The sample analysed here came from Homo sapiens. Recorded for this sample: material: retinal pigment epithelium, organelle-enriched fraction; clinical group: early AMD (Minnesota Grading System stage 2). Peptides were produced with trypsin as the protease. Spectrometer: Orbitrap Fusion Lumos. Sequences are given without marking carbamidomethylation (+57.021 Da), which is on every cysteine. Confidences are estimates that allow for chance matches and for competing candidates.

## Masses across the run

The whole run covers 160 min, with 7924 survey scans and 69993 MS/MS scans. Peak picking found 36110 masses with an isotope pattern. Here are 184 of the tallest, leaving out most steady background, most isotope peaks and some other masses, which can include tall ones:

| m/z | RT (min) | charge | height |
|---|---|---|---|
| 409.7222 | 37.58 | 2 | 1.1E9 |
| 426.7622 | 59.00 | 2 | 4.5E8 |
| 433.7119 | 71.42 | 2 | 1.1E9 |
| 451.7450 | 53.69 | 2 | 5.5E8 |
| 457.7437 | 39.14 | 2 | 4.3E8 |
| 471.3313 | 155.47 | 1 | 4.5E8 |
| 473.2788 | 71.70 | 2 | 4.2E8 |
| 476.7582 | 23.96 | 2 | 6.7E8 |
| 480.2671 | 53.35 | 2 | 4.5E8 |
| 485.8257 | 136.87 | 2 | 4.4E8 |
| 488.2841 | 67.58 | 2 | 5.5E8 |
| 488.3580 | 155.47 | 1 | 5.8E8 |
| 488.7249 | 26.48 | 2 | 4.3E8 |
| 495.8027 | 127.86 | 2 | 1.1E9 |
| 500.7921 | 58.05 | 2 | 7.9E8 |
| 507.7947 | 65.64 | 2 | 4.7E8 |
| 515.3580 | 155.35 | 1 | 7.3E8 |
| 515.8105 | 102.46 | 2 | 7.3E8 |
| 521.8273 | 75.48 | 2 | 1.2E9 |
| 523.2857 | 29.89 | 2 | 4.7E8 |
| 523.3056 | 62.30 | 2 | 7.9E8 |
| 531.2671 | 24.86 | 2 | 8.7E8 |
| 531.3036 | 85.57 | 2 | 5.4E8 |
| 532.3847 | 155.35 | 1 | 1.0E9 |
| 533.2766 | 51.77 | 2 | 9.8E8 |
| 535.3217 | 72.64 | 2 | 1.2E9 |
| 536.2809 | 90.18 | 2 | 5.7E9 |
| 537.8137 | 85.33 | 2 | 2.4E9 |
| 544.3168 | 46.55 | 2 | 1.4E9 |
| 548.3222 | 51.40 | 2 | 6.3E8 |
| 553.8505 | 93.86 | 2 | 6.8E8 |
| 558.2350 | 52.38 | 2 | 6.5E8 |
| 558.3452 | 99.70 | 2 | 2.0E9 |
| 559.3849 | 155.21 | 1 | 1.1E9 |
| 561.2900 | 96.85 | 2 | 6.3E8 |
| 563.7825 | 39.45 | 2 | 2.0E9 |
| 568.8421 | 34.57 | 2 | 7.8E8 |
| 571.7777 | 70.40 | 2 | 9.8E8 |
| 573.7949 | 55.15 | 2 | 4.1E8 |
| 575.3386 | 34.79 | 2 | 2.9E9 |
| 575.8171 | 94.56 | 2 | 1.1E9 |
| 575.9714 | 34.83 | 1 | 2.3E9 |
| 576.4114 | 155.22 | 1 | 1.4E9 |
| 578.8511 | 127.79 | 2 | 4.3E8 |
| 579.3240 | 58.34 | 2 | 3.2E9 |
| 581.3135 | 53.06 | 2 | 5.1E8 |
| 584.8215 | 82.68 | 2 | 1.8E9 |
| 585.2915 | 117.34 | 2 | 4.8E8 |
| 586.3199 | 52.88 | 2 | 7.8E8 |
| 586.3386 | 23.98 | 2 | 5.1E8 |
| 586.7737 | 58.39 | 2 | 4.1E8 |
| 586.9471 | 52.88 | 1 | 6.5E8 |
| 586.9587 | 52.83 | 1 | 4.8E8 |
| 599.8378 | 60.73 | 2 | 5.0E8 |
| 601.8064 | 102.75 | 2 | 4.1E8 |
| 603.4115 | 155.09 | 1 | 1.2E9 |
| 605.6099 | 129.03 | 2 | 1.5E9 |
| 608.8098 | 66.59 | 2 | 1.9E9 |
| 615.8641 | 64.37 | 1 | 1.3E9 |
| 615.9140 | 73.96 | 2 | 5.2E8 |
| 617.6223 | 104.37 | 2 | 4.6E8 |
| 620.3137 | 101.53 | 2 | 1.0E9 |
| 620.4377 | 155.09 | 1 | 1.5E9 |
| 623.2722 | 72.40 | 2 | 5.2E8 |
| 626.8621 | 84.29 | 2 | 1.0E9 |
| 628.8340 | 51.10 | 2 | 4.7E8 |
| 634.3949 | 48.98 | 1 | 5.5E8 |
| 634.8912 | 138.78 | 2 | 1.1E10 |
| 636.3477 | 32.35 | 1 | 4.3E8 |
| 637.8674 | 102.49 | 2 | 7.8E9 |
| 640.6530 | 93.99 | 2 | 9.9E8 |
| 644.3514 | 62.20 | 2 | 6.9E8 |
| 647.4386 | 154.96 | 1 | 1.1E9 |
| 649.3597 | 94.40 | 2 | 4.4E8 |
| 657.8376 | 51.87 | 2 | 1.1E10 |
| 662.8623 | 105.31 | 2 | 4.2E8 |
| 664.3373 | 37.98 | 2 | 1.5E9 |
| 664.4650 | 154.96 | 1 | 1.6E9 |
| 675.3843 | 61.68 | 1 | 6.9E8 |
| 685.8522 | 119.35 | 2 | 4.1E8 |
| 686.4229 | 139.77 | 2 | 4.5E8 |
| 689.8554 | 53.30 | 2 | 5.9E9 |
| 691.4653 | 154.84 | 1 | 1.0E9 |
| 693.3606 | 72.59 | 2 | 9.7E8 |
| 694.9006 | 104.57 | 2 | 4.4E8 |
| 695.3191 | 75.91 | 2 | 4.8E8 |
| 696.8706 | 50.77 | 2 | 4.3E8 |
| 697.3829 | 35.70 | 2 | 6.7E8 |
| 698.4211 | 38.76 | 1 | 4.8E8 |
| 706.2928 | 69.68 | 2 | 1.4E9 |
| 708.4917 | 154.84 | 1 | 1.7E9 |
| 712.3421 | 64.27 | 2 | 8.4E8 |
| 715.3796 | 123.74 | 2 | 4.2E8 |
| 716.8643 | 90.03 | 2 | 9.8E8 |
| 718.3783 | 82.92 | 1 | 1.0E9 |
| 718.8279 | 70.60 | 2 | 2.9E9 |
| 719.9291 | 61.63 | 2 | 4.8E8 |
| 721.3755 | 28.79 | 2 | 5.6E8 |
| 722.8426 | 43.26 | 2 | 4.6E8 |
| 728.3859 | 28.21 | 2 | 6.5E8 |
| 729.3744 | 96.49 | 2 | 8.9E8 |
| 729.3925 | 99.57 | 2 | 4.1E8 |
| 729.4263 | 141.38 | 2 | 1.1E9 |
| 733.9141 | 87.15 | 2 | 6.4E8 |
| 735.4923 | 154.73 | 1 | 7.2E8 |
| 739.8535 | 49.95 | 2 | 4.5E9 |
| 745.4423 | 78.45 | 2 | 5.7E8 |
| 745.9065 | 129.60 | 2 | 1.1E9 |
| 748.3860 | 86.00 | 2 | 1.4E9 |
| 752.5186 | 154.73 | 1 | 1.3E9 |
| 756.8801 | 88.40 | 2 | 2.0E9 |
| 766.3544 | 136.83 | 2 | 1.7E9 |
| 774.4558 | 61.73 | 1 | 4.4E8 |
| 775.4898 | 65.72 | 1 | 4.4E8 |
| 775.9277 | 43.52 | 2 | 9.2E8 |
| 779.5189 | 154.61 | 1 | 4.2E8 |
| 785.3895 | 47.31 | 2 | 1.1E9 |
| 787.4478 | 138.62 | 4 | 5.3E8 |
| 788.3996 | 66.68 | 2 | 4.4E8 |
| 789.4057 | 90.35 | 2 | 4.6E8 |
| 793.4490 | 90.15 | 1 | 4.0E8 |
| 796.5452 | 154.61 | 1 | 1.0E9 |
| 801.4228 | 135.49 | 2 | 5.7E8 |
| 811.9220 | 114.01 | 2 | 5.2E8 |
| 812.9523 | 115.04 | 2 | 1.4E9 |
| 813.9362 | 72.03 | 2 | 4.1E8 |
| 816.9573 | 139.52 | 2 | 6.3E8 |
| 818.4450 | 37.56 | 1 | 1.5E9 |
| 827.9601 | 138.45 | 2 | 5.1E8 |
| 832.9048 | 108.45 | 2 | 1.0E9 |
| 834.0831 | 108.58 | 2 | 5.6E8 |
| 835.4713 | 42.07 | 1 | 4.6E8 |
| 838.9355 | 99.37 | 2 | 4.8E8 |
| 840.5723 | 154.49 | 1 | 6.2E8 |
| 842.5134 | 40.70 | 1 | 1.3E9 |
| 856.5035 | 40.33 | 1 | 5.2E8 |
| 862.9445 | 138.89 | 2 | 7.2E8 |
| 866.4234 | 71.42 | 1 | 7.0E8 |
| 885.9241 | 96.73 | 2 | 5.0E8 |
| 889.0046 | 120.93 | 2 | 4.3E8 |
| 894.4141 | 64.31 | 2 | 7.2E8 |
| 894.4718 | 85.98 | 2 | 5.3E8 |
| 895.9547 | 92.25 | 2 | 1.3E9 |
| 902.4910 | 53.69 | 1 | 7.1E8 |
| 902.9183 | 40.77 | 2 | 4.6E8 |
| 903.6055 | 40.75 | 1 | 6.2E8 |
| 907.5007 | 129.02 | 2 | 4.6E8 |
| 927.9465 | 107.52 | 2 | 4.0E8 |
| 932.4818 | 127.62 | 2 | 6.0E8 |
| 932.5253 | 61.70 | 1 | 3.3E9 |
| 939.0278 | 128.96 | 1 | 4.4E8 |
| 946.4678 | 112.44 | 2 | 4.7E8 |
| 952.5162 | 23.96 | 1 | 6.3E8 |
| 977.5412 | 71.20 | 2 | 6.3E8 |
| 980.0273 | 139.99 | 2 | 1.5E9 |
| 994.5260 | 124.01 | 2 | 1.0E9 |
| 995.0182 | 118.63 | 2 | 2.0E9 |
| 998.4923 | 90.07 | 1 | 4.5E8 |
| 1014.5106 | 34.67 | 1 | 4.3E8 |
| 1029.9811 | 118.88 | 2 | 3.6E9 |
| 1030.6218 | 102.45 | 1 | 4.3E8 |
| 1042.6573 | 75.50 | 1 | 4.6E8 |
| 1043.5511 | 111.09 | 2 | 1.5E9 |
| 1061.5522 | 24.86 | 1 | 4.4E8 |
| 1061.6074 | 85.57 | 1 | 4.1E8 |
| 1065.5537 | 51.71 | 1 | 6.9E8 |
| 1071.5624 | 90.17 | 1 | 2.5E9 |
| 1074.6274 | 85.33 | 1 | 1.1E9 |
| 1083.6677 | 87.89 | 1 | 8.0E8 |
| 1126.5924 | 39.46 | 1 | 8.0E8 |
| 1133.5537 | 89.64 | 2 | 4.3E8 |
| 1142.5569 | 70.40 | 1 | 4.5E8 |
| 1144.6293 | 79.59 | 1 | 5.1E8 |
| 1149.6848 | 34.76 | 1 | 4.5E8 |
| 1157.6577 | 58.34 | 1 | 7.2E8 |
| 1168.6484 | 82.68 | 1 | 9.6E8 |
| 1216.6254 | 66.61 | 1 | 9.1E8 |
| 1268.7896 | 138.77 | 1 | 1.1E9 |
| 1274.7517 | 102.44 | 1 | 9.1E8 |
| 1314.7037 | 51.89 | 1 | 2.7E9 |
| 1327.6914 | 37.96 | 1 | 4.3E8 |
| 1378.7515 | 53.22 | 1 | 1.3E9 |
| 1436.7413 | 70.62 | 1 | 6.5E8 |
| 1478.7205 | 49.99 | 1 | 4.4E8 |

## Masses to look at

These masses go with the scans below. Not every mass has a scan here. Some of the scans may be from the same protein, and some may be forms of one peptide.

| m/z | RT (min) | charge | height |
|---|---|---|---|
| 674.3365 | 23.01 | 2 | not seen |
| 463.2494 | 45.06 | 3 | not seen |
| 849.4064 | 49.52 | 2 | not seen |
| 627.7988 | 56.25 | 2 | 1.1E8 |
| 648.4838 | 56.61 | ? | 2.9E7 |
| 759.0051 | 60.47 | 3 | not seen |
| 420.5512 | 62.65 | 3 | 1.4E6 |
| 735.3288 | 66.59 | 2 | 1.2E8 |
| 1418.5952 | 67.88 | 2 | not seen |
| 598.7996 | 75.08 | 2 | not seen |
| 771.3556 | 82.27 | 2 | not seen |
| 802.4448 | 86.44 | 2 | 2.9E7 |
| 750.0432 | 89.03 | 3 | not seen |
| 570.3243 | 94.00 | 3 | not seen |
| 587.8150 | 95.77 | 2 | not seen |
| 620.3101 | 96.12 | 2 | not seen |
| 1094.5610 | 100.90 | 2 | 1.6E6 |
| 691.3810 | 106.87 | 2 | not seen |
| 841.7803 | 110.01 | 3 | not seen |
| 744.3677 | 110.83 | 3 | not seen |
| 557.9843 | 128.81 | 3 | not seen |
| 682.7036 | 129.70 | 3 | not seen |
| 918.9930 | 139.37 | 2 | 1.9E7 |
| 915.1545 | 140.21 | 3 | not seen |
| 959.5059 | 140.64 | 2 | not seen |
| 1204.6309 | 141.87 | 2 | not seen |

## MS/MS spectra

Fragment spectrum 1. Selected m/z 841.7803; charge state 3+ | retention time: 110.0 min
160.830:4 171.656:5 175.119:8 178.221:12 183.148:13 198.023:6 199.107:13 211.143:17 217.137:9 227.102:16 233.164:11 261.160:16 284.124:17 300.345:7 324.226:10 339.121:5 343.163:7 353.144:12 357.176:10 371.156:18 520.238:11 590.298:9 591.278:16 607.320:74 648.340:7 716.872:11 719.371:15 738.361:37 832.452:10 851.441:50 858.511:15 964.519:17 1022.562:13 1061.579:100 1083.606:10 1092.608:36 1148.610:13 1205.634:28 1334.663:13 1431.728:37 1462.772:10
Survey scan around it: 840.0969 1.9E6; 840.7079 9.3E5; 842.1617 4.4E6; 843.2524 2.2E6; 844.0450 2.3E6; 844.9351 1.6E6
Candidates, best first:
1) LFLKPSTAYAPEGSPILMPAYTR, almost certain
Fragment assignments: 175.119 -> y1+ | 183.148 -> internal PI-CO | 199.107 -> internal PE-CO | 211.143 -> internal PI | 227.102 -> internal PE | 233.164 -> a2+ | 261.160 -> b2+ | 284.124 -> internal PEG | 324.226 -> internal PIL | 357.176 -> internal PSTA | 371.156 -> internal PEGS | 520.238 -> internal PSTAY | 590.298 -> y5-NH3+ | 591.278 -> internal PSTAYA | 607.320 -> y5+ | 738.361 -> y6+ | 851.441 -> y7+ | 858.511 -> b8+ | 964.519 -> y8+ | 1061.579 -> y9+ | 1092.608 -> b10+ | 1148.610 -> y10+ | 1205.634 -> y11+ | 1334.663 -> y12+ | 1431.728 -> y13+ | 1462.772 -> b14+

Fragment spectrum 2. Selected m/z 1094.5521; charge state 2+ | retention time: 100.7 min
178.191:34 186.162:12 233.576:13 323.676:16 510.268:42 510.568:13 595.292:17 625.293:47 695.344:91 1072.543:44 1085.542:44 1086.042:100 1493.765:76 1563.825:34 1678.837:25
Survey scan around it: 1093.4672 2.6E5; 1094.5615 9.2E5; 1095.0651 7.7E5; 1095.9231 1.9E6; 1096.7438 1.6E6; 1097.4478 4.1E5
Candidates, best first:
1) RPTPQDSPIFLPVDDTSFR, about even
Fragment assignments: 510.268 -> y4+ | 625.293 -> y5+ | 695.344 -> b6+ | 1085.542 -> precursor-H2O++ | 1086.042 -> precursor-NH3++ | 1493.765 -> y13+ | 1563.825 -> b14+ | 1678.837 -> b15+

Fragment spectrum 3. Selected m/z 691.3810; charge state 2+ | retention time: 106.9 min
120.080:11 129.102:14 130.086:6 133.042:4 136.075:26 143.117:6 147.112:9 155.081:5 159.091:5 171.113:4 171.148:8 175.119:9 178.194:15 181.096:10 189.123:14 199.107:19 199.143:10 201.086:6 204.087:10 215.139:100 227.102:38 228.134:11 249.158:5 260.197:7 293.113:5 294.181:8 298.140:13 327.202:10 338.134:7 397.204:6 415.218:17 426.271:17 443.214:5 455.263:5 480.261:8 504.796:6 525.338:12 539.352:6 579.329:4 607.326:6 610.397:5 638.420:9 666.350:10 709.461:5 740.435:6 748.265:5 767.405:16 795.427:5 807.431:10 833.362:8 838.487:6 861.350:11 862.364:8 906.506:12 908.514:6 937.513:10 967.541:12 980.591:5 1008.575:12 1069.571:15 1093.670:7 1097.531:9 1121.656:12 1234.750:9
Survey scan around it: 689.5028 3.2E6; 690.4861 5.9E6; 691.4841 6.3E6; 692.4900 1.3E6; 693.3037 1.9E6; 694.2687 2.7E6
Candidates, best first:
1) VVVQVLAEEPEAV, almost certain
Fragment assignments: 171.113 -> y2-H2O+ | 171.148 -> a2+ | 189.123 -> y2+ | 199.143 -> b2+ | 397.204 -> y4-H2O+ | 415.218 -> y4+ | 426.271 -> b4+ | 525.338 -> b5+ | 638.420 -> b6+ | 709.461 -> b7+ | 967.541 -> b9+

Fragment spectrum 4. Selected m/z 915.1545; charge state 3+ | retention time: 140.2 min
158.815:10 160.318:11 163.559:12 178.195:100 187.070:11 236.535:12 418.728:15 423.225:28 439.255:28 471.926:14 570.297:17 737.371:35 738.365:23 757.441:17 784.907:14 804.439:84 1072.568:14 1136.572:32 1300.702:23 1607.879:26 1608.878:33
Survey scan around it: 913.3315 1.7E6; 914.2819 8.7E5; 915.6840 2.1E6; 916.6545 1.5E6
Candidates, best first:
1) HVVTWNVASAAPPLDLSDLLQLNNR, highly likely
Fragment assignments: 418.728 -> b7++ | 423.225 -> internal PPLD | 439.255 -> internal PLDL | 737.371 -> b6+ | 757.441 -> y6+ | 804.439 -> y14++ | 1072.568 -> y9+ | 1136.572 -> b11+ | 1300.702 -> y11+ | 1607.879 -> y14+ | 1608.878 -> y14+ iso1

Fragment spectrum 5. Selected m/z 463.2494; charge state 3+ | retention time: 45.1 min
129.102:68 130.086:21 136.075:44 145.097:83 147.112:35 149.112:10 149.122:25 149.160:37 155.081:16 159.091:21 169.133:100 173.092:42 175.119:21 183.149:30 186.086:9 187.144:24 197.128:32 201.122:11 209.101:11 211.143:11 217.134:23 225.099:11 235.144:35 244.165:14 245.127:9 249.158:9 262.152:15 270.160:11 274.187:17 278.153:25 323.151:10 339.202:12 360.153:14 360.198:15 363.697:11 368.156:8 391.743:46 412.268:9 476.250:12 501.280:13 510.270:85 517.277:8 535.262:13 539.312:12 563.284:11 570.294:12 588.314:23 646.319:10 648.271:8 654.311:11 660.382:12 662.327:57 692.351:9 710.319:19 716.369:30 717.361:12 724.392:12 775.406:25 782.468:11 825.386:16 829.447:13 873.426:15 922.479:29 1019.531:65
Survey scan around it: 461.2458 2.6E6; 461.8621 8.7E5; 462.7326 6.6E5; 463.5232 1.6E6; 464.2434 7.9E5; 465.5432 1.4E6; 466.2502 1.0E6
Candidates, best first:
1) TAPVPFDFTHKK, almost certain
Fragment assignments: 129.102 -> y1-H2O+ | 130.086 -> y1-NH3+ | 145.097 -> a2+ | 147.112 -> y1+ | 155.081 -> b2-H2O+ | 173.092 -> b2+ | 360.153 -> internal PFD | 412.268 -> y3+ | 510.270 -> y8++ | 660.382 -> y5+ | 775.406 -> y6+ | 922.479 -> y7+ | 1019.531 -> y8+

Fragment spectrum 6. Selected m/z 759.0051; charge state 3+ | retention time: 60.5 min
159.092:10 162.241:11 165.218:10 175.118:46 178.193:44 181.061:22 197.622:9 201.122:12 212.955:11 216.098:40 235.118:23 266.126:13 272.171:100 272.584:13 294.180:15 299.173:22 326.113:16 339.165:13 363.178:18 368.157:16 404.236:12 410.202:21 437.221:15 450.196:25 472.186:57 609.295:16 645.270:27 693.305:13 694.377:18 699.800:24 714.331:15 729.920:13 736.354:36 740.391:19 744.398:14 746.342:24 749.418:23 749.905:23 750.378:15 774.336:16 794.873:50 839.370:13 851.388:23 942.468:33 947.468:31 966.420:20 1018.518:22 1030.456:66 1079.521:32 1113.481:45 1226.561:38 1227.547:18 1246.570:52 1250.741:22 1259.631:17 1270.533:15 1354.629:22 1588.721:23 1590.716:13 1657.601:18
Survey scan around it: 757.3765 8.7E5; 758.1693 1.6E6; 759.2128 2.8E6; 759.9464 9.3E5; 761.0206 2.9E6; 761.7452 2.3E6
Candidates, best first:
1) SQPGMADPHQLFDDTSSAQSR, almost certain
Fragment assignments: 175.118 -> y1+ | 216.098 -> b2+ | 266.126 -> y5-NH3++ | 363.178 -> internal PHQ | 472.186 -> internal PGMAD | 736.354 -> y7+ | 746.342 -> y13++ | 794.873 -> y14++ | 851.388 -> y8+ | 966.420 -> y9+ | 1030.456 -> y19++ | 1113.481 -> y10+ | 1226.561 -> y11+ | 1354.629 -> y12+ | 1588.721 -> y14+

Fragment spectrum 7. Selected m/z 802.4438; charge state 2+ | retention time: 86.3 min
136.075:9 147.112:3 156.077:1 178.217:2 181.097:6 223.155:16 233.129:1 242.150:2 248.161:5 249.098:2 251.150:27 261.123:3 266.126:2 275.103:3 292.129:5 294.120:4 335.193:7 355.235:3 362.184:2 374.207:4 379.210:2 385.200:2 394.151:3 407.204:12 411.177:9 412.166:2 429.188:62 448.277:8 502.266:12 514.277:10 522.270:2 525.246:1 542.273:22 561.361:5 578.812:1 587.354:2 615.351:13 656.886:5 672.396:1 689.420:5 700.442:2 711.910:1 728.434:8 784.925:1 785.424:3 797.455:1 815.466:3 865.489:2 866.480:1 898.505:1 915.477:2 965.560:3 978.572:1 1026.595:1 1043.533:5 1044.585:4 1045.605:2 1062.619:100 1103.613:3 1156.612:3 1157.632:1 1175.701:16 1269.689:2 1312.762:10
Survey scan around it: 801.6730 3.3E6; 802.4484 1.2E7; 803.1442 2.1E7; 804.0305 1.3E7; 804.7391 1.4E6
Candidates, best first:
1) YQHLPYIQILSTK, almost certain
Fragment assignments: 136.075 -> immonium Y | 147.112 -> y1+ | 223.155 -> internal HL-CO | 233.129 -> internal PY-CO | 242.150 -> internal IQ | 248.161 -> y2+ | 251.150 -> internal HL | 261.123 -> internal PY | 266.126 -> internal QH | 275.103 -> b2-NH3+ | 292.129 -> b2+ | 335.193 -> y3+ | 355.235 -> internal IQI | 374.207 -> internal LPY | 379.210 -> internal QHL | 411.177 -> b3-H2O+ | 412.166 -> b3-NH3+ | 429.188 -> b3+ | 448.277 -> y4+ | 502.266 -> internal PYIQ | 514.277 -> a4+ | 522.270 -> b8++ | 525.246 -> b4-NH3+ | 542.273 -> b4+ | 561.361 -> y5+ | 578.812 -> b9++ | 615.351 -> internal PYIQI | 656.886 -> y11++ | 672.396 -> y6-NH3+ | 689.420 -> y6+ | 711.910 -> y12-H2O++ | 728.434 -> internal PYIQIL | 915.477 -> b7+ | 965.560 -> y8+ | 1043.533 -> b8+ | 1062.619 -> y9+ | 1156.612 -> b9+ | 1175.701 -> y10+ | 1269.689 -> b10+ | 1312.762 -> y11+

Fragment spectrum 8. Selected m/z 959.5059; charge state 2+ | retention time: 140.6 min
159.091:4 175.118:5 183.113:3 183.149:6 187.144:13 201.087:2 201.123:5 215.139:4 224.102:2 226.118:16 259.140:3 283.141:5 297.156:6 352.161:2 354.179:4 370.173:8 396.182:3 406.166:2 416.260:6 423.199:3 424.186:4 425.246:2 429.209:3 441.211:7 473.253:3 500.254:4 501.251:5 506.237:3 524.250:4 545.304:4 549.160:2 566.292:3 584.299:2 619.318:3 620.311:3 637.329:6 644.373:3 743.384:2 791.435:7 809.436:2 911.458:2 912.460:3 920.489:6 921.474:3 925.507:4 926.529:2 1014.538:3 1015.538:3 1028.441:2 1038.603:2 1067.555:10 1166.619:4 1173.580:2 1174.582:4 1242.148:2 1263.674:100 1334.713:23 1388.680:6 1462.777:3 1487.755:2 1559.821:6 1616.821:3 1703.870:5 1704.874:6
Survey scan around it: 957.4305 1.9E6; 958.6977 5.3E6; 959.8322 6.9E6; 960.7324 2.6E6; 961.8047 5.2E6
Candidates, best first:
1) TISGPQAPVFEFVEQLR, almost certain
Fragment assignments: 175.118 -> y1+ | 183.113 -> internal IS-H2O | 187.144 -> a2+ | 201.123 -> internal IS | 215.139 -> b2+ | 226.118 -> internal PQ | 283.141 -> internal GPQ | 297.156 -> internal PQA | 354.179 -> internal GPQA | 370.173 -> internal SGPQ | 416.260 -> y3+ | 424.186 -> internal FEF | 545.304 -> y4+ | 566.292 -> b6-H2O+ | 584.299 -> b6+ | 620.311 -> internal PVFEF | 637.329 -> b7-H2O+ | 644.373 -> y5+ | 791.435 -> y6+ | 920.489 -> y7+ | 1067.555 -> y8+ | 1166.619 -> y9+ | 1263.674 -> y10+ | 1334.713 -> y11+ | 1462.777 -> y12+ | 1559.821 -> y13+ | 1616.821 -> y14+ | 1703.870 -> y15+ | 1704.874 -> y15+ iso1

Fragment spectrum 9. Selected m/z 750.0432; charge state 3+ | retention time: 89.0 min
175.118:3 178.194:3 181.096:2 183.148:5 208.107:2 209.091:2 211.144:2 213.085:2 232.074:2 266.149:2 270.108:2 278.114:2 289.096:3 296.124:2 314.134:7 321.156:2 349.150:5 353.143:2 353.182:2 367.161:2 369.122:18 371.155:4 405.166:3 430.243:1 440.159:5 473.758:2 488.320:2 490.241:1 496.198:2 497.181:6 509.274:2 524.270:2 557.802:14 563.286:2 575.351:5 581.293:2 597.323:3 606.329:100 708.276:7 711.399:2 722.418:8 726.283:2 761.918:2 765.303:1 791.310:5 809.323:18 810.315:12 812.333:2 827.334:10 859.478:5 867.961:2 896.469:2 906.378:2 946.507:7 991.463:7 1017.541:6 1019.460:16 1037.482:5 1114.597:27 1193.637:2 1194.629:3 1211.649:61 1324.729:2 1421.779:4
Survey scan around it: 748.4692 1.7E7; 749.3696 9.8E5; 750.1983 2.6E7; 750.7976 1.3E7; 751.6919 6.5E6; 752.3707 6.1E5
Candidates, best first:
1) QPCAGPDTPIPPASHFSLSLR, almost certain
Fragment assignments: 175.118 -> y1+ | 183.148 -> internal PI-CO | 208.107 -> b2-H2O+ | 209.091 -> b2-NH3+ | 211.144 -> internal PI | 213.085 -> internal PD | 232.074 -> internal CA | 266.149 -> internal PPA | 270.108 -> internal GPD | 289.096 -> internal CAG | 296.124 -> internal PDT-H2O | 314.134 -> internal PDT | 353.182 -> internal PPAS | 369.122 -> b3-NH3+ | 371.155 -> internal GPDT | 430.243 -> y7++ | 440.159 -> b4-NH3+ | 473.758 -> y8++ | 488.320 -> y4+ | 490.241 -> internal PPASH | 496.198 -> b5-H2O+ | 497.181 -> b5-NH3+ | 509.274 -> y9++ | 524.270 -> internal PDTPI | 557.802 -> y10++ | 575.351 -> y5+ | 597.323 -> y11-H2O++ | 606.329 -> y11++ | 708.276 -> b7-H2O+ | 711.399 -> y13++ | 722.418 -> y6+ | 726.283 -> b7+ | 761.918 -> y14++ | 809.323 -> b8-H2O+ | 810.315 -> b8-NH3+ | 827.334 -> b8+ | 859.478 -> y7+ | 867.961 -> y16++ | 896.469 -> y17++ | 906.378 -> b9-H2O+ | 946.507 -> y8+ | 1017.541 -> y9+ | 1019.460 -> b10-H2O+ | 1037.482 -> b10+ | 1114.597 -> y10+ | 1193.637 -> y11-H2O+ | 1194.629 -> y11-NH3+ | 1211.649 -> y11+ | 1324.729 -> y12+ | 1421.779 -> y13+

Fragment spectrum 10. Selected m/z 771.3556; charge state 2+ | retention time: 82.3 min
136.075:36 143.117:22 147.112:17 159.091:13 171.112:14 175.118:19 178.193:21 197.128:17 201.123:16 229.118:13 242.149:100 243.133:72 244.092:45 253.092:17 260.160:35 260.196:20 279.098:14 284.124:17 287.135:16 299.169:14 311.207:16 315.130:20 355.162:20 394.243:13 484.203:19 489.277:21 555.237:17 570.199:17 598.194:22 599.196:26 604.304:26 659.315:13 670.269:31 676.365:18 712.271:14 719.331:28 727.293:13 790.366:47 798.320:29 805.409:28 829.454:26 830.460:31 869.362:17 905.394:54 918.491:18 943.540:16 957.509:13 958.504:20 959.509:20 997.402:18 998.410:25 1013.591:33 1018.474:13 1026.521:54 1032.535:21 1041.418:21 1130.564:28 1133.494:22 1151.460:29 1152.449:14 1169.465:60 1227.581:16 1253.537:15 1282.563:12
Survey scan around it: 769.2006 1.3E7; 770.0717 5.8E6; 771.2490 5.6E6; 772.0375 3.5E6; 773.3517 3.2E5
Candidates, best first:
1) AGDAPGEAEADGAGLQL, highly likely
Fragment assignments: 242.149 -> y2-H2O+ | 243.133 -> y2-NH3+ | 244.092 -> b3+ | 260.160 -> y2+ | 284.124 -> internal DAP | 287.135 -> a4+ | 299.169 -> internal GLQ | 315.130 -> b4+ | 355.162 -> internal APGE | 484.203 -> internal PGEAE | 555.237 -> internal PGEAEA | 798.320 -> b9+ | 869.362 -> b10+ | 1041.418 -> b12+ | 1151.460 -> b14-H2O+ | 1169.465 -> b14+ | 1227.581 -> y13+ | 1282.563 -> b15+

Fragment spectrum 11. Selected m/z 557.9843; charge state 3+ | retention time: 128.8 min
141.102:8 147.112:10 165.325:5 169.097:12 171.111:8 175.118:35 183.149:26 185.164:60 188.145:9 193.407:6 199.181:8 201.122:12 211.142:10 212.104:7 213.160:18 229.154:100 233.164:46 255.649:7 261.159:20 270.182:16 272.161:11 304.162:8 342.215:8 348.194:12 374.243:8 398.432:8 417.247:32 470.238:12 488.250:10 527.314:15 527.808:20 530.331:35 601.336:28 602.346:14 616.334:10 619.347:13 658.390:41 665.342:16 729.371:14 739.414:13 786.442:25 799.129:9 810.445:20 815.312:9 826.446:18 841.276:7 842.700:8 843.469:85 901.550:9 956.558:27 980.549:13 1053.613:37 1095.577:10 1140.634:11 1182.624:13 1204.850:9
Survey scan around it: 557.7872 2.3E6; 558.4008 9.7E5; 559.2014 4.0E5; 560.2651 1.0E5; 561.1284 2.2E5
Candidates, best first:
1) FLSALSPLGQQLLER, almost certain
Fragment assignments: 175.118 -> y1+ | 183.149 -> internal PL-CO | 201.122 -> internal LS | 211.142 -> internal PL | 233.164 -> a2+ | 261.159 -> b2+ | 272.161 -> internal LSA | 304.162 -> y2+ | 348.194 -> b3+ | 417.247 -> y3+ | 527.314 -> y9++ | 530.331 -> y4+ | 601.336 -> b6-H2O+ | 619.347 -> b6+ | 658.390 -> y5+ | 786.442 -> y6+ | 826.446 -> y7-NH3+ | 843.469 -> y7+ | 956.558 -> y8+ | 1053.613 -> y9+ | 1140.634 -> y10+

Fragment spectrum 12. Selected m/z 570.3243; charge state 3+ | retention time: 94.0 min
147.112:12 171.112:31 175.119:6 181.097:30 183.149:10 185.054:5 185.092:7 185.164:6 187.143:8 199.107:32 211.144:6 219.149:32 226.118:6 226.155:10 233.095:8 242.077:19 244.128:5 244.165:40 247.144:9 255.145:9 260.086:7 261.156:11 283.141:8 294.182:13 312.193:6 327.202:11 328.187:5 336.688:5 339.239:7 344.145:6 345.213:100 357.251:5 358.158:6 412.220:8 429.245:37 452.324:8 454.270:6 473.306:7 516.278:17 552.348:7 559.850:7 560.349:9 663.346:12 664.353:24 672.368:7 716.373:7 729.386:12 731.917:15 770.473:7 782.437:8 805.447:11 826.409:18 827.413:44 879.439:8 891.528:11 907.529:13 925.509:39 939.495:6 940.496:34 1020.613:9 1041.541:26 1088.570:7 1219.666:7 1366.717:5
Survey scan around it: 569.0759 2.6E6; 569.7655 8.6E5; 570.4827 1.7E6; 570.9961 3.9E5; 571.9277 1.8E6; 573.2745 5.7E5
Candidates, best first:
1) VFEDVVLHQATILPK, almost certain
Fragment assignments: 147.112 -> y1+ | 219.149 -> a2+ | 226.155 -> y2-H2O+ | 244.165 -> y2+ | 247.144 -> b2+ | 339.239 -> y3-H2O+ | 357.251 -> y3+ | 452.324 -> y4-H2O+ | 454.270 -> y8++ | 560.349 -> y10++ | 731.917 -> y13++ | 770.473 -> y7+ | 805.447 -> y14++ | 907.529 -> y8+ | 939.495 -> b8+ | 1020.613 -> y9+

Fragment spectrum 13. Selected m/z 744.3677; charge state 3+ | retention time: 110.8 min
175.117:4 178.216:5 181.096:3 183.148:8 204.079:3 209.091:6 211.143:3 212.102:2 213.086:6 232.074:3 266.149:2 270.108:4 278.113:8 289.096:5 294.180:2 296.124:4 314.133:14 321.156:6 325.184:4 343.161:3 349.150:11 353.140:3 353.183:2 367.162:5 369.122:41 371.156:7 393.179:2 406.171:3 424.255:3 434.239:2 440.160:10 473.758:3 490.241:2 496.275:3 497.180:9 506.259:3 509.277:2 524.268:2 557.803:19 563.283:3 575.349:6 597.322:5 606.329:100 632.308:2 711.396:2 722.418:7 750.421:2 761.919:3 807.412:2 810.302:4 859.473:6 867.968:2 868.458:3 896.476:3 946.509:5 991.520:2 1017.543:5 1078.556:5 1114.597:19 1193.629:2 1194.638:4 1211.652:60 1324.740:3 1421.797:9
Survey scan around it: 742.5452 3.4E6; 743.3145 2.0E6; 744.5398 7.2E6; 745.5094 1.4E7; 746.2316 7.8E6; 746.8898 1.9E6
Compared with scan 9, the neutral mass is about 17.03 Da lighter. Shared peaks include scan 9's y11+, y11++, y12+, y13+, y13++, y14++, y16++ and y17++. Shifted by that mass: that scan's b8+ to 810.302.
Candidates, best first:
1) (pyro)-QPCAGPDTPIPPASHFSLSLR, almost certain
Fragment assignments: 175.117 -> y1+ | 181.096 -> a2+ | 183.148 -> internal PI-CO | 204.079 -> internal CA-CO | 209.091 -> b2+ | 211.143 -> internal PI | 213.086 -> internal PD | 232.074 -> internal CA | 266.149 -> internal PPA | 270.108 -> internal GPD | 289.096 -> internal CAG | 296.124 -> internal PDT-H2O | 314.133 -> internal PDT | 353.183 -> internal PPAS | 369.122 -> b3+ | 371.156 -> internal GPDT | 440.160 -> b4+ | 473.758 -> y8++ | 490.241 -> internal PPASH | 497.180 -> b5+ | 509.277 -> y9++ | 524.268 -> internal PDTPI | 557.803 -> y10++ | 575.349 -> y5+ | 597.322 -> y11-H2O++ | 606.329 -> y11++ | 711.396 -> y13++ | 722.418 -> y6+ | 761.919 -> y14++ | 810.302 -> b8+ | 859.473 -> y7+ | 867.968 -> y16++ | 896.476 -> y17++ | 946.509 -> y8+ | 1017.543 -> y9+ | 1114.597 -> y10+ | 1193.629 -> y11-H2O+ | 1211.652 -> y11+ | 1324.740 -> y12+ | 1421.797 -> y13+

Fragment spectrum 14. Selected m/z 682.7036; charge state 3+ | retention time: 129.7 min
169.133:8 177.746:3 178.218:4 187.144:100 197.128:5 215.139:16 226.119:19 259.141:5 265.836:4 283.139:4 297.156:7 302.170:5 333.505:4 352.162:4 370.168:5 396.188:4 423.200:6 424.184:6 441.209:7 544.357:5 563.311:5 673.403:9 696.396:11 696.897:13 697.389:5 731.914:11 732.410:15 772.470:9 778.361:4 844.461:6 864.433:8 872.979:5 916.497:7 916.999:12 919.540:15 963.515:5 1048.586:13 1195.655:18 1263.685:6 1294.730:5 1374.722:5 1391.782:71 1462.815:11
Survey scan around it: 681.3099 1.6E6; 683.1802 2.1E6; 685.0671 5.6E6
Compared with scan 8, this peptide measures about 128.09 Da heavier. Recurring here: that scan's b2+. Moved by the same mass: that scan's y3+ to 544.357 (y4+ here), y4+ to 673.403 (y5+ here), y5+ to 772.470 (y6+ here), y6+ to 919.540 (y7+ here), y7+ to 1048.586 (y8+ here).
Candidates, best first:
1) TISGPQAPVFEFVEQLRK, almost certain
Fragment assignments: 187.144 -> a2+ | 197.128 -> b2-H2O+ | 215.139 -> b2+ | 226.119 -> internal PQ | 297.156 -> internal PQA | 302.170 -> b3+ | 544.357 -> y4+ | 673.403 -> y5+ | 696.396 -> y11++ | 696.897 -> y11++ iso1 | 731.914 -> y12++ | 732.410 -> y12++ iso1 | 772.470 -> y6+ | 844.461 -> y14++ | 872.979 -> y15++ | 916.497 -> y16++ | 916.999 -> y16++ iso1 | 919.540 -> y7+ | 1048.586 -> y8+ | 1195.655 -> y9+ | 1294.730 -> y10+ | 1391.782 -> y11+ | 1462.815 -> y12+

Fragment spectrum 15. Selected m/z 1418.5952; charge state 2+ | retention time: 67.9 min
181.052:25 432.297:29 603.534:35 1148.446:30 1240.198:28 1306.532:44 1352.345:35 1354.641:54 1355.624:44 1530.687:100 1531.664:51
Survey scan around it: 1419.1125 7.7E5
Candidates, best first:
1) HFQSCSQCLSAPPFVQCGWCHDK, about even
Fragment assignments: 1148.446 -> b9+ | 1306.532 -> b11+ | 1530.687 -> y12+

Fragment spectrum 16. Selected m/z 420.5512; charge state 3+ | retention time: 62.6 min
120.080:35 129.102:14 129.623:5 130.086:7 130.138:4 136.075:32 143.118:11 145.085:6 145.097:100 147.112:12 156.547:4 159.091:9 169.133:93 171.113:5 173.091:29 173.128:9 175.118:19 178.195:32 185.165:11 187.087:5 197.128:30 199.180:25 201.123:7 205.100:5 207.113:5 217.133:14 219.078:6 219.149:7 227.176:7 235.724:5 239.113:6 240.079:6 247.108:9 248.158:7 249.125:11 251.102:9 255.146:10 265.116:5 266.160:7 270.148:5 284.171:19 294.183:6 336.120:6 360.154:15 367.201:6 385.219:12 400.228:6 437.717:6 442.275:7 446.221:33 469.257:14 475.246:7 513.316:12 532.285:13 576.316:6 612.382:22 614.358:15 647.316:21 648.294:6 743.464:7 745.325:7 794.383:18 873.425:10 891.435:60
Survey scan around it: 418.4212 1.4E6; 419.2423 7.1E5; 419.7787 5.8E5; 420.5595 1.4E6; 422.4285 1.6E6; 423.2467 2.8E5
Against scan 5, this peptide measures about 128.09 Da lighter. Recurring here: that scan's b2+ and y1+. Shifted by that mass: that scan's y3+ to 284.171 (y2+ here), y5+ to 532.285 (y4+ here), y6+ to 647.316 (y5+ here), y7+ to 794.383 (y6+ here), y8+ to 891.435 (y7+ here).
Candidates, best first:
1) TAPVPFDFTHK, almost certain
Fragment assignments: 120.080 -> immonium F | 129.102 -> y1-H2O+ | 130.086 -> y1-NH3+ | 145.097 -> a2+ | 147.112 -> y1+ | 173.091 -> b2+ | 266.160 -> y2-H2O+ | 270.148 -> b3+ | 284.171 -> y2+ | 294.183 -> internal PVP | 360.154 -> internal PFD | 385.219 -> y3+ | 446.221 -> y7++ | 532.285 -> y4+ | 647.316 -> y5+ | 745.325 -> internal PFDFTH | 794.383 -> y6+ | 873.425 -> y7-H2O+ | 891.435 -> y7+

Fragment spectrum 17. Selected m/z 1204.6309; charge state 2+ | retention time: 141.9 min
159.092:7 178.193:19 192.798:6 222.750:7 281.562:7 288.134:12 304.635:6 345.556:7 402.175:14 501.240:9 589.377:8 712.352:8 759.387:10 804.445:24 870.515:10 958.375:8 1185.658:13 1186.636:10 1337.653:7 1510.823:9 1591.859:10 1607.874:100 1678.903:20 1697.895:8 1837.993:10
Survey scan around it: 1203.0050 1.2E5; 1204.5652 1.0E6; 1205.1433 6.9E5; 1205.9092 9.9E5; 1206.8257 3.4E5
Compared with scan 4, the neutral mass is about 335.19 Da lighter. The peaks in common include scan 4's y14+ and y14++. Shifted by that mass: scan 4's b6+ to 402.175 (b3+ here).
Candidates, best first:
1) TWNVASAAPPLDLSDLLQLNNR, highly likely
Fragment assignments: 159.092 -> immonium W | 288.134 -> b2+ | 402.175 -> b3+ | 501.240 -> b4+ | 804.445 -> y14++ | 870.515 -> y7+ | 1185.658 -> y10+ | 1510.823 -> y13+ | 1607.874 -> y14+ | 1678.903 -> y15+

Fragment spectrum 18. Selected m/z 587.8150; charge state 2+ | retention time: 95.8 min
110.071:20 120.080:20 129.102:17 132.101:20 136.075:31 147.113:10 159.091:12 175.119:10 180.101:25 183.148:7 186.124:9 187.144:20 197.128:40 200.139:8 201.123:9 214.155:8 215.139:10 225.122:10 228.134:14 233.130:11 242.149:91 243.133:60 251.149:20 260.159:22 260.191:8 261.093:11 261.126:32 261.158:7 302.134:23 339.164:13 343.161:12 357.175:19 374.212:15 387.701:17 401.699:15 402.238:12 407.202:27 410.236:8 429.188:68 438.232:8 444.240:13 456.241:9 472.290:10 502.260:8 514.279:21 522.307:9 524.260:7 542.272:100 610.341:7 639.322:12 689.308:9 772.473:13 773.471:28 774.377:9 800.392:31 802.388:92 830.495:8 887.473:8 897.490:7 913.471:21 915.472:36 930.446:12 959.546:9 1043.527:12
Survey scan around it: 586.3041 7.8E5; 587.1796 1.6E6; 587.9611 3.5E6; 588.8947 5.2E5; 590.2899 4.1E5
Compared with scan 7, this peptide measures about 429.26 Da lighter. The peaks in common include that scan's b3+, b4+, b7+ and b8+. Shifted by that mass: scan 7's y5+ to 132.101 (y1+ here), y6+ to 260.159 (y2+ here).
Candidates, best first:
1) YQHLPYIQI, almost certain
Fragment assignments: 110.071 -> immonium H | 132.101 -> y1+ | 136.075 -> immonium Y | 242.149 -> y2-H2O+ | 243.133 -> y2-NH3+ | 260.159 -> y2+ | 401.699 -> b6++ | 429.188 -> b3+ | 514.279 -> a4+ | 524.260 -> b4-H2O+ | 542.272 -> b4+ | 639.322 -> b5+ | 802.388 -> b6+ | 887.473 -> a7+ | 915.472 -> b7+ | 1043.527 -> b8+

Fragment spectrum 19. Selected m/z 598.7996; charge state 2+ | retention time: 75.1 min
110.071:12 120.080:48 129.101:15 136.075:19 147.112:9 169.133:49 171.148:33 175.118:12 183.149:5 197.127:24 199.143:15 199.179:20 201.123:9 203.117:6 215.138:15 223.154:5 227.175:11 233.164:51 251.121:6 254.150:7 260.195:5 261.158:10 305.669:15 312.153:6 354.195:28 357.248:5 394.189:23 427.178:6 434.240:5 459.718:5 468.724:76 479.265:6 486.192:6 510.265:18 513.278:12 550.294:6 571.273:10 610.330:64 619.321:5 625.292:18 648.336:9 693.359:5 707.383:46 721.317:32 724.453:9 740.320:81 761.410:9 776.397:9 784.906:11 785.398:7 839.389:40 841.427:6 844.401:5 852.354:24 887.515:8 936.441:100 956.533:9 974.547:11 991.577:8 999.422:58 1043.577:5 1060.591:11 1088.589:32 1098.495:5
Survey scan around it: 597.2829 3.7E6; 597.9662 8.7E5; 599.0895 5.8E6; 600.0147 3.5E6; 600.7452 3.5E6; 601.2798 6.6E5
Candidates, best first:
1) FLPVDDTSFR, almost certain
Fragment assignments: 120.080 -> immonium F | 175.118 -> y1+ | 233.164 -> a2+ | 261.158 -> b2+ | 312.153 -> internal PVD | 427.178 -> internal PVDD | 459.718 -> y8-H2O++ | 468.724 -> y8++ | 510.265 -> y4+ | 625.292 -> y5+ | 740.320 -> y6+ | 839.389 -> y7+ | 936.441 -> y8+

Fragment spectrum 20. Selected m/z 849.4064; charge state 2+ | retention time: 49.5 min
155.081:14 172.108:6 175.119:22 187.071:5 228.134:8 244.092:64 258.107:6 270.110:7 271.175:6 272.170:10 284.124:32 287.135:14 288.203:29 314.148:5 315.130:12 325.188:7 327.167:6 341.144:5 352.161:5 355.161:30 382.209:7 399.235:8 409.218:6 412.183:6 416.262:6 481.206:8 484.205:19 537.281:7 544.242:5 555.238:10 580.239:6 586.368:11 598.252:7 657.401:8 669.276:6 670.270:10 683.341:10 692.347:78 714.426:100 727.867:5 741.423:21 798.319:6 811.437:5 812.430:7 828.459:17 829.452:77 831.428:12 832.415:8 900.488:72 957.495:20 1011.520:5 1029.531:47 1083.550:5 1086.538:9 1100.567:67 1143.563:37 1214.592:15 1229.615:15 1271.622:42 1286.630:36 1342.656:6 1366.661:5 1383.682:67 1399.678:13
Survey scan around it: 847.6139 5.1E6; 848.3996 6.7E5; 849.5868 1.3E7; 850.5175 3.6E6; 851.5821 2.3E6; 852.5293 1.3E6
Relative to scan 10, this peptide measures about 156.10 Da heavier. Recurring here: scan 10's b3+, b4+ and b9+. Moved by the same mass: that scan's y2+ to 416.262 (y3+ here), y13+ to 1383.682 (y14+ here).
Candidates, best first:
1) AGDAPGEAEADGAGLQLR, almost certain
Fragment assignments: 155.081 -> internal PG | 175.119 -> y1+ | 187.071 -> internal DA | 244.092 -> b3+ | 258.107 -> internal GEA | 271.175 -> y2-NH3+ | 284.124 -> internal DAP | 287.135 -> a4+ | 288.203 -> y2+ | 315.130 -> b4+ | 341.144 -> internal GDAP | 355.161 -> internal APGE | 399.235 -> y3-NH3+ | 412.183 -> b5+ | 416.262 -> y3+ | 484.205 -> internal PGEAE | 555.238 -> internal PGEAEA | 580.239 -> b7-H2O+ | 586.368 -> y5+ | 598.252 -> b7+ | 657.401 -> y6+ | 669.276 -> b8+ | 683.341 -> y14-H2O++ | 692.347 -> y14++ | 714.426 -> y7+ | 727.867 -> y15++ | 798.319 -> b9+ | 811.437 -> y8-H2O+ | 812.430 -> y8-NH3+ | 829.452 -> y8+ | 900.488 -> y9+ | 1011.520 -> y10-H2O+ | 1029.531 -> y10+ | 1083.550 -> y11-NH3+ | 1100.567 -> y11+ | 1229.615 -> y12+ | 1286.630 -> y13+ | 1366.661 -> y14-NH3+ | 1383.682 -> y14+
Probable co-eluting peptide: GLGAGAGAGEESPATSLPR (2+, m/z 849.42): 228.134 -> b3+ | 272.170 -> y2+ | 741.423 -> y7+ | 828.459 -> y8+ | 957.495 -> y9+ | 1086.538 -> y10+ | 1143.563 -> y11+ | 1214.592 -> y12+ | 1271.622 -> y13+ | 1342.656 -> y14+ | 1399.678 -> y15+

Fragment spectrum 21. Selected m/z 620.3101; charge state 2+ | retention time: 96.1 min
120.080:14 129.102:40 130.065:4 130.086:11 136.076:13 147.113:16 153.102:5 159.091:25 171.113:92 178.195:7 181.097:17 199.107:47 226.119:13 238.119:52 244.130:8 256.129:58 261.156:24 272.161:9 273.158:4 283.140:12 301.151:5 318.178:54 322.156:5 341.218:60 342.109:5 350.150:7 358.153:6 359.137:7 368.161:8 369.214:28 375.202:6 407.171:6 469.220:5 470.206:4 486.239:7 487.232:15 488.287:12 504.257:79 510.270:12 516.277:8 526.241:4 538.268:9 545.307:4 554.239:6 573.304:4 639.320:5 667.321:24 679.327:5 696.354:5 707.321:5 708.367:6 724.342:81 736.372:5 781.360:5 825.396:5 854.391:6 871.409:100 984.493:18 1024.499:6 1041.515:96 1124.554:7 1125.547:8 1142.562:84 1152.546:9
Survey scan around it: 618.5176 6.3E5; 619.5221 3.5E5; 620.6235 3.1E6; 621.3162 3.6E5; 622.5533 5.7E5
Candidates, best first:
1) PTGLFGYWGNK, almost certain
Fragment assignments: 120.080 -> immonium F | 129.102 -> y1-H2O+ | 130.086 -> y1-NH3+ | 136.076 -> immonium Y | 147.113 -> y1+ | 159.091 -> immonium W | 171.113 -> a2+ | 181.097 -> b2-H2O+ | 199.107 -> b2+ | 238.119 -> b3-H2O+ | 244.130 -> y2-NH3+ | 256.129 -> b3+ | 261.156 -> y2+ | 272.161 -> internal TGL | 301.151 -> y3-NH3+ | 318.178 -> y3+ | 322.156 -> internal YW-CO | 341.218 -> a4+ | 350.150 -> internal YW | 358.153 -> internal WGN | 368.161 -> internal FGY | 369.214 -> b4+ | 375.202 -> internal GLFG | 407.171 -> internal GYW | 487.232 -> y4-NH3+ | 488.287 -> a5+ | 504.257 -> y4+ | 516.277 -> b5+ | 545.307 -> a6+ | 554.239 -> internal FGYW | 573.304 -> b6+ | 667.321 -> y5+ | 707.321 -> y6-NH3+ | 708.367 -> a7+ | 724.342 -> y6+ | 736.372 -> b7+ | 854.391 -> y7-NH3+ | 871.409 -> y7+ | 984.493 -> y8+ | 1041.515 -> y9+ | 1124.554 -> y10-H2O+ | 1142.562 -> y10+

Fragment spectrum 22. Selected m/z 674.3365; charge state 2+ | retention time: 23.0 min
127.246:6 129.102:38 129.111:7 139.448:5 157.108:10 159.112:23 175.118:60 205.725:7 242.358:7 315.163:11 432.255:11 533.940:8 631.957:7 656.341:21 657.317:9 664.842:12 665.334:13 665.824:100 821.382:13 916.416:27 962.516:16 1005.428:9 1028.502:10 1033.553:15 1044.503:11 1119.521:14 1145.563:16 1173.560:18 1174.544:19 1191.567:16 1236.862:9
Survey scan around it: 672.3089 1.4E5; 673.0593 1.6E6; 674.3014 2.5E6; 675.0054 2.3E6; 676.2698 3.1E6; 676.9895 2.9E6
Candidates, best first:
1) RIQEEMEKER, almost certain
Fragment assignments: 157.108 -> y1-H2O+ | 175.118 -> y1+ | 432.255 -> y3+ | 656.341 -> b5+ | 665.334 -> precursor-H2O++ | 665.824 -> precursor-NH3++ | 821.382 -> y6+ | 916.416 -> b7+ | 1044.503 -> b8+ | 1145.563 -> a9+ | 1173.560 -> b9+ | 1174.544 -> y9-NH3+ | 1191.567 -> y9+

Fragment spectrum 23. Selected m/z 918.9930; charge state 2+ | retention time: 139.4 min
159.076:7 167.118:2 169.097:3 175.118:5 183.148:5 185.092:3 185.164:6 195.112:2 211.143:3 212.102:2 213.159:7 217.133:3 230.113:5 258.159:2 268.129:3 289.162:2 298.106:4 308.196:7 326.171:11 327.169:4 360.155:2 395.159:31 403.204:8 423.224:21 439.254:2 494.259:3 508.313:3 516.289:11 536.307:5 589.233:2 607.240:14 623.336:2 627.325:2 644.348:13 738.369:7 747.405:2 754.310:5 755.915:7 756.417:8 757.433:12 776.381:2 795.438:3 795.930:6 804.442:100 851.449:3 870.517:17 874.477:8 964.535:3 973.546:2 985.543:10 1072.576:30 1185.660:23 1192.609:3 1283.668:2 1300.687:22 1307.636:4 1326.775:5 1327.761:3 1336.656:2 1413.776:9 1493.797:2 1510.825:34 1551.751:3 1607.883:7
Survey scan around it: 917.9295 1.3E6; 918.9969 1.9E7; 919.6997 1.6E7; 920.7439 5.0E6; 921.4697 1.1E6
Against scan 17, this peptide measures about 571.28 Da lighter. Recurring here: scan 17's y7+, y10+, y13+, y14+ and y14++.
Candidates, best first:
1) SAAPPLDLSDLLQLNNR, almost certain
Fragment assignments: 159.076 -> b2+ | 167.118 -> internal PP-CO | 169.097 -> internal AP | 175.118 -> y1+ | 183.148 -> internal PL-CO | 195.112 -> internal PP | 211.143 -> internal PL | 212.102 -> b3-H2O+ | 230.113 -> b3+ | 289.162 -> y2+ | 308.196 -> internal PPL | 326.171 -> internal PLD | 327.169 -> b4+ | 403.204 -> y3+ | 423.224 -> internal PPLD | 439.254 -> internal PLDL | 516.289 -> y4+ | 536.307 -> internal PPLDL | 623.336 -> internal PPLDLS | 627.325 -> y5-NH3+ | 644.348 -> y5+ | 747.405 -> b8-H2O+ | 755.915 -> y13++ | 756.417 -> y13++ iso1 | 757.433 -> y6+ | 795.438 -> y14-H2O++ | 795.930 -> y14-NH3++ | 804.442 -> y14++ | 870.517 -> y7+ | 985.543 -> y8+ | 1072.576 -> y9+ | 1185.660 -> y10+ | 1283.668 -> y11-NH3+ | 1300.687 -> y11+ | 1413.776 -> y12+ | 1493.797 -> y13-NH3+ | 1510.825 -> y13+ | 1607.883 -> y14+

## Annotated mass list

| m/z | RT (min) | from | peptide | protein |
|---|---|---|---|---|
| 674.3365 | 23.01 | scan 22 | RIQEEMEKER | MYO6 |
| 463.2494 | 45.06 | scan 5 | TAPVPFDFTHKK | GFM1 |
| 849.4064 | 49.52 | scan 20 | AGDAPGEAEADGAGLQLR | SLC16A8 |
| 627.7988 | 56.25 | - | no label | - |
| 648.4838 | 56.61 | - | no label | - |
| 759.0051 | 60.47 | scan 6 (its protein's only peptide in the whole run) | SQPGMADPHQLFDDTSSAQSR | YIF1B (rests on one peptide) |
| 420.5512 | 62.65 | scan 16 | TAPVPFDFTHK | GFM1 |
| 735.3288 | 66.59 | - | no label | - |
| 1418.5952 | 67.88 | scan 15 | HFQSCSQCLSAPPFVQCGWCHDK (uncertain) | MET, if the peptide is right |
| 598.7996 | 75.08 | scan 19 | FLPVDDTSFR | FASN |
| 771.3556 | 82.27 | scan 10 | AGDAPGEAEADGAGLQL | SLC16A8 |
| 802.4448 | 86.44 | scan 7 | YQHLPYIQILSTK | INPP5K |
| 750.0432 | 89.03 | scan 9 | QPCAGPDTPIPPASHFSLSLR | INPP5K |
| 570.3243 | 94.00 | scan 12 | VFEDVVLHQATILPK | FASN |
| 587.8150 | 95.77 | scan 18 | YQHLPYIQI | INPP5K |
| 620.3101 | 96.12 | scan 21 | PTGLFGYWGNK | INPP5K |
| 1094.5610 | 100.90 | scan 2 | RPTPQDSPIFLPVDDTSFR (uncertain) | FASN, if the peptide is right |
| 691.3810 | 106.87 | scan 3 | VVVQVLAEEPEAV | FASN |
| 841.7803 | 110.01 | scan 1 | LFLKPSTAYAPEGSPILMPAYTR | FAHD1 |
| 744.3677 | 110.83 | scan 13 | (pyro)-QPCAGPDTPIPPASHFSLSLR | INPP5K |
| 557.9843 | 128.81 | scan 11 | FLSALSPLGQQLLER | SLC16A8 |
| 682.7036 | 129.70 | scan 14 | TISGPQAPVFEFVEQLRK | FASN |
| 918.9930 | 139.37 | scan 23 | SAAPPLDLSDLLQLNNR | INPP5K |
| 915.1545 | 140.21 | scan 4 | HVVTWNVASAAPPLDLSDLLQLNNR | INPP5K |
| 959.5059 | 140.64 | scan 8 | TISGPQAPVFEFVEQLR | FASN |
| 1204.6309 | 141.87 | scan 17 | TWNVASAAPPLDLSDLLQLNNR | INPP5K |

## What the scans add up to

- Scans 3, 8, 12, 14 and 19: 5 peptides of Fatty acid synthase (FASN, P49327). These scans cover residues 650-667, 913-927, 1414-1423 and 1852-1864 of its 2511 residues. Scan 2 may belong here too.
- Scans 4, 7, 9, 13, 17, 18, 21 and 23: 7 peptides of Inositol polyphosphate 5-phosphatase K (INPP5K, Q9BT40). These scans cover residues 17-41, 104-116, 119-129 and 278-298 of its 448 residues.
- Scans 5 and 16: 2 peptides of Elongation factor G, mitochondrial (GFM1, Q96RP9). These scans cover residues 530-541 of its 751 residues.
- Scans 10, 11 and 20: 3 peptides of Monocarboxylate transporter 3 (SLC16A8, O95907). These scans cover residues 156-170 and 213-230 of its 504 residues.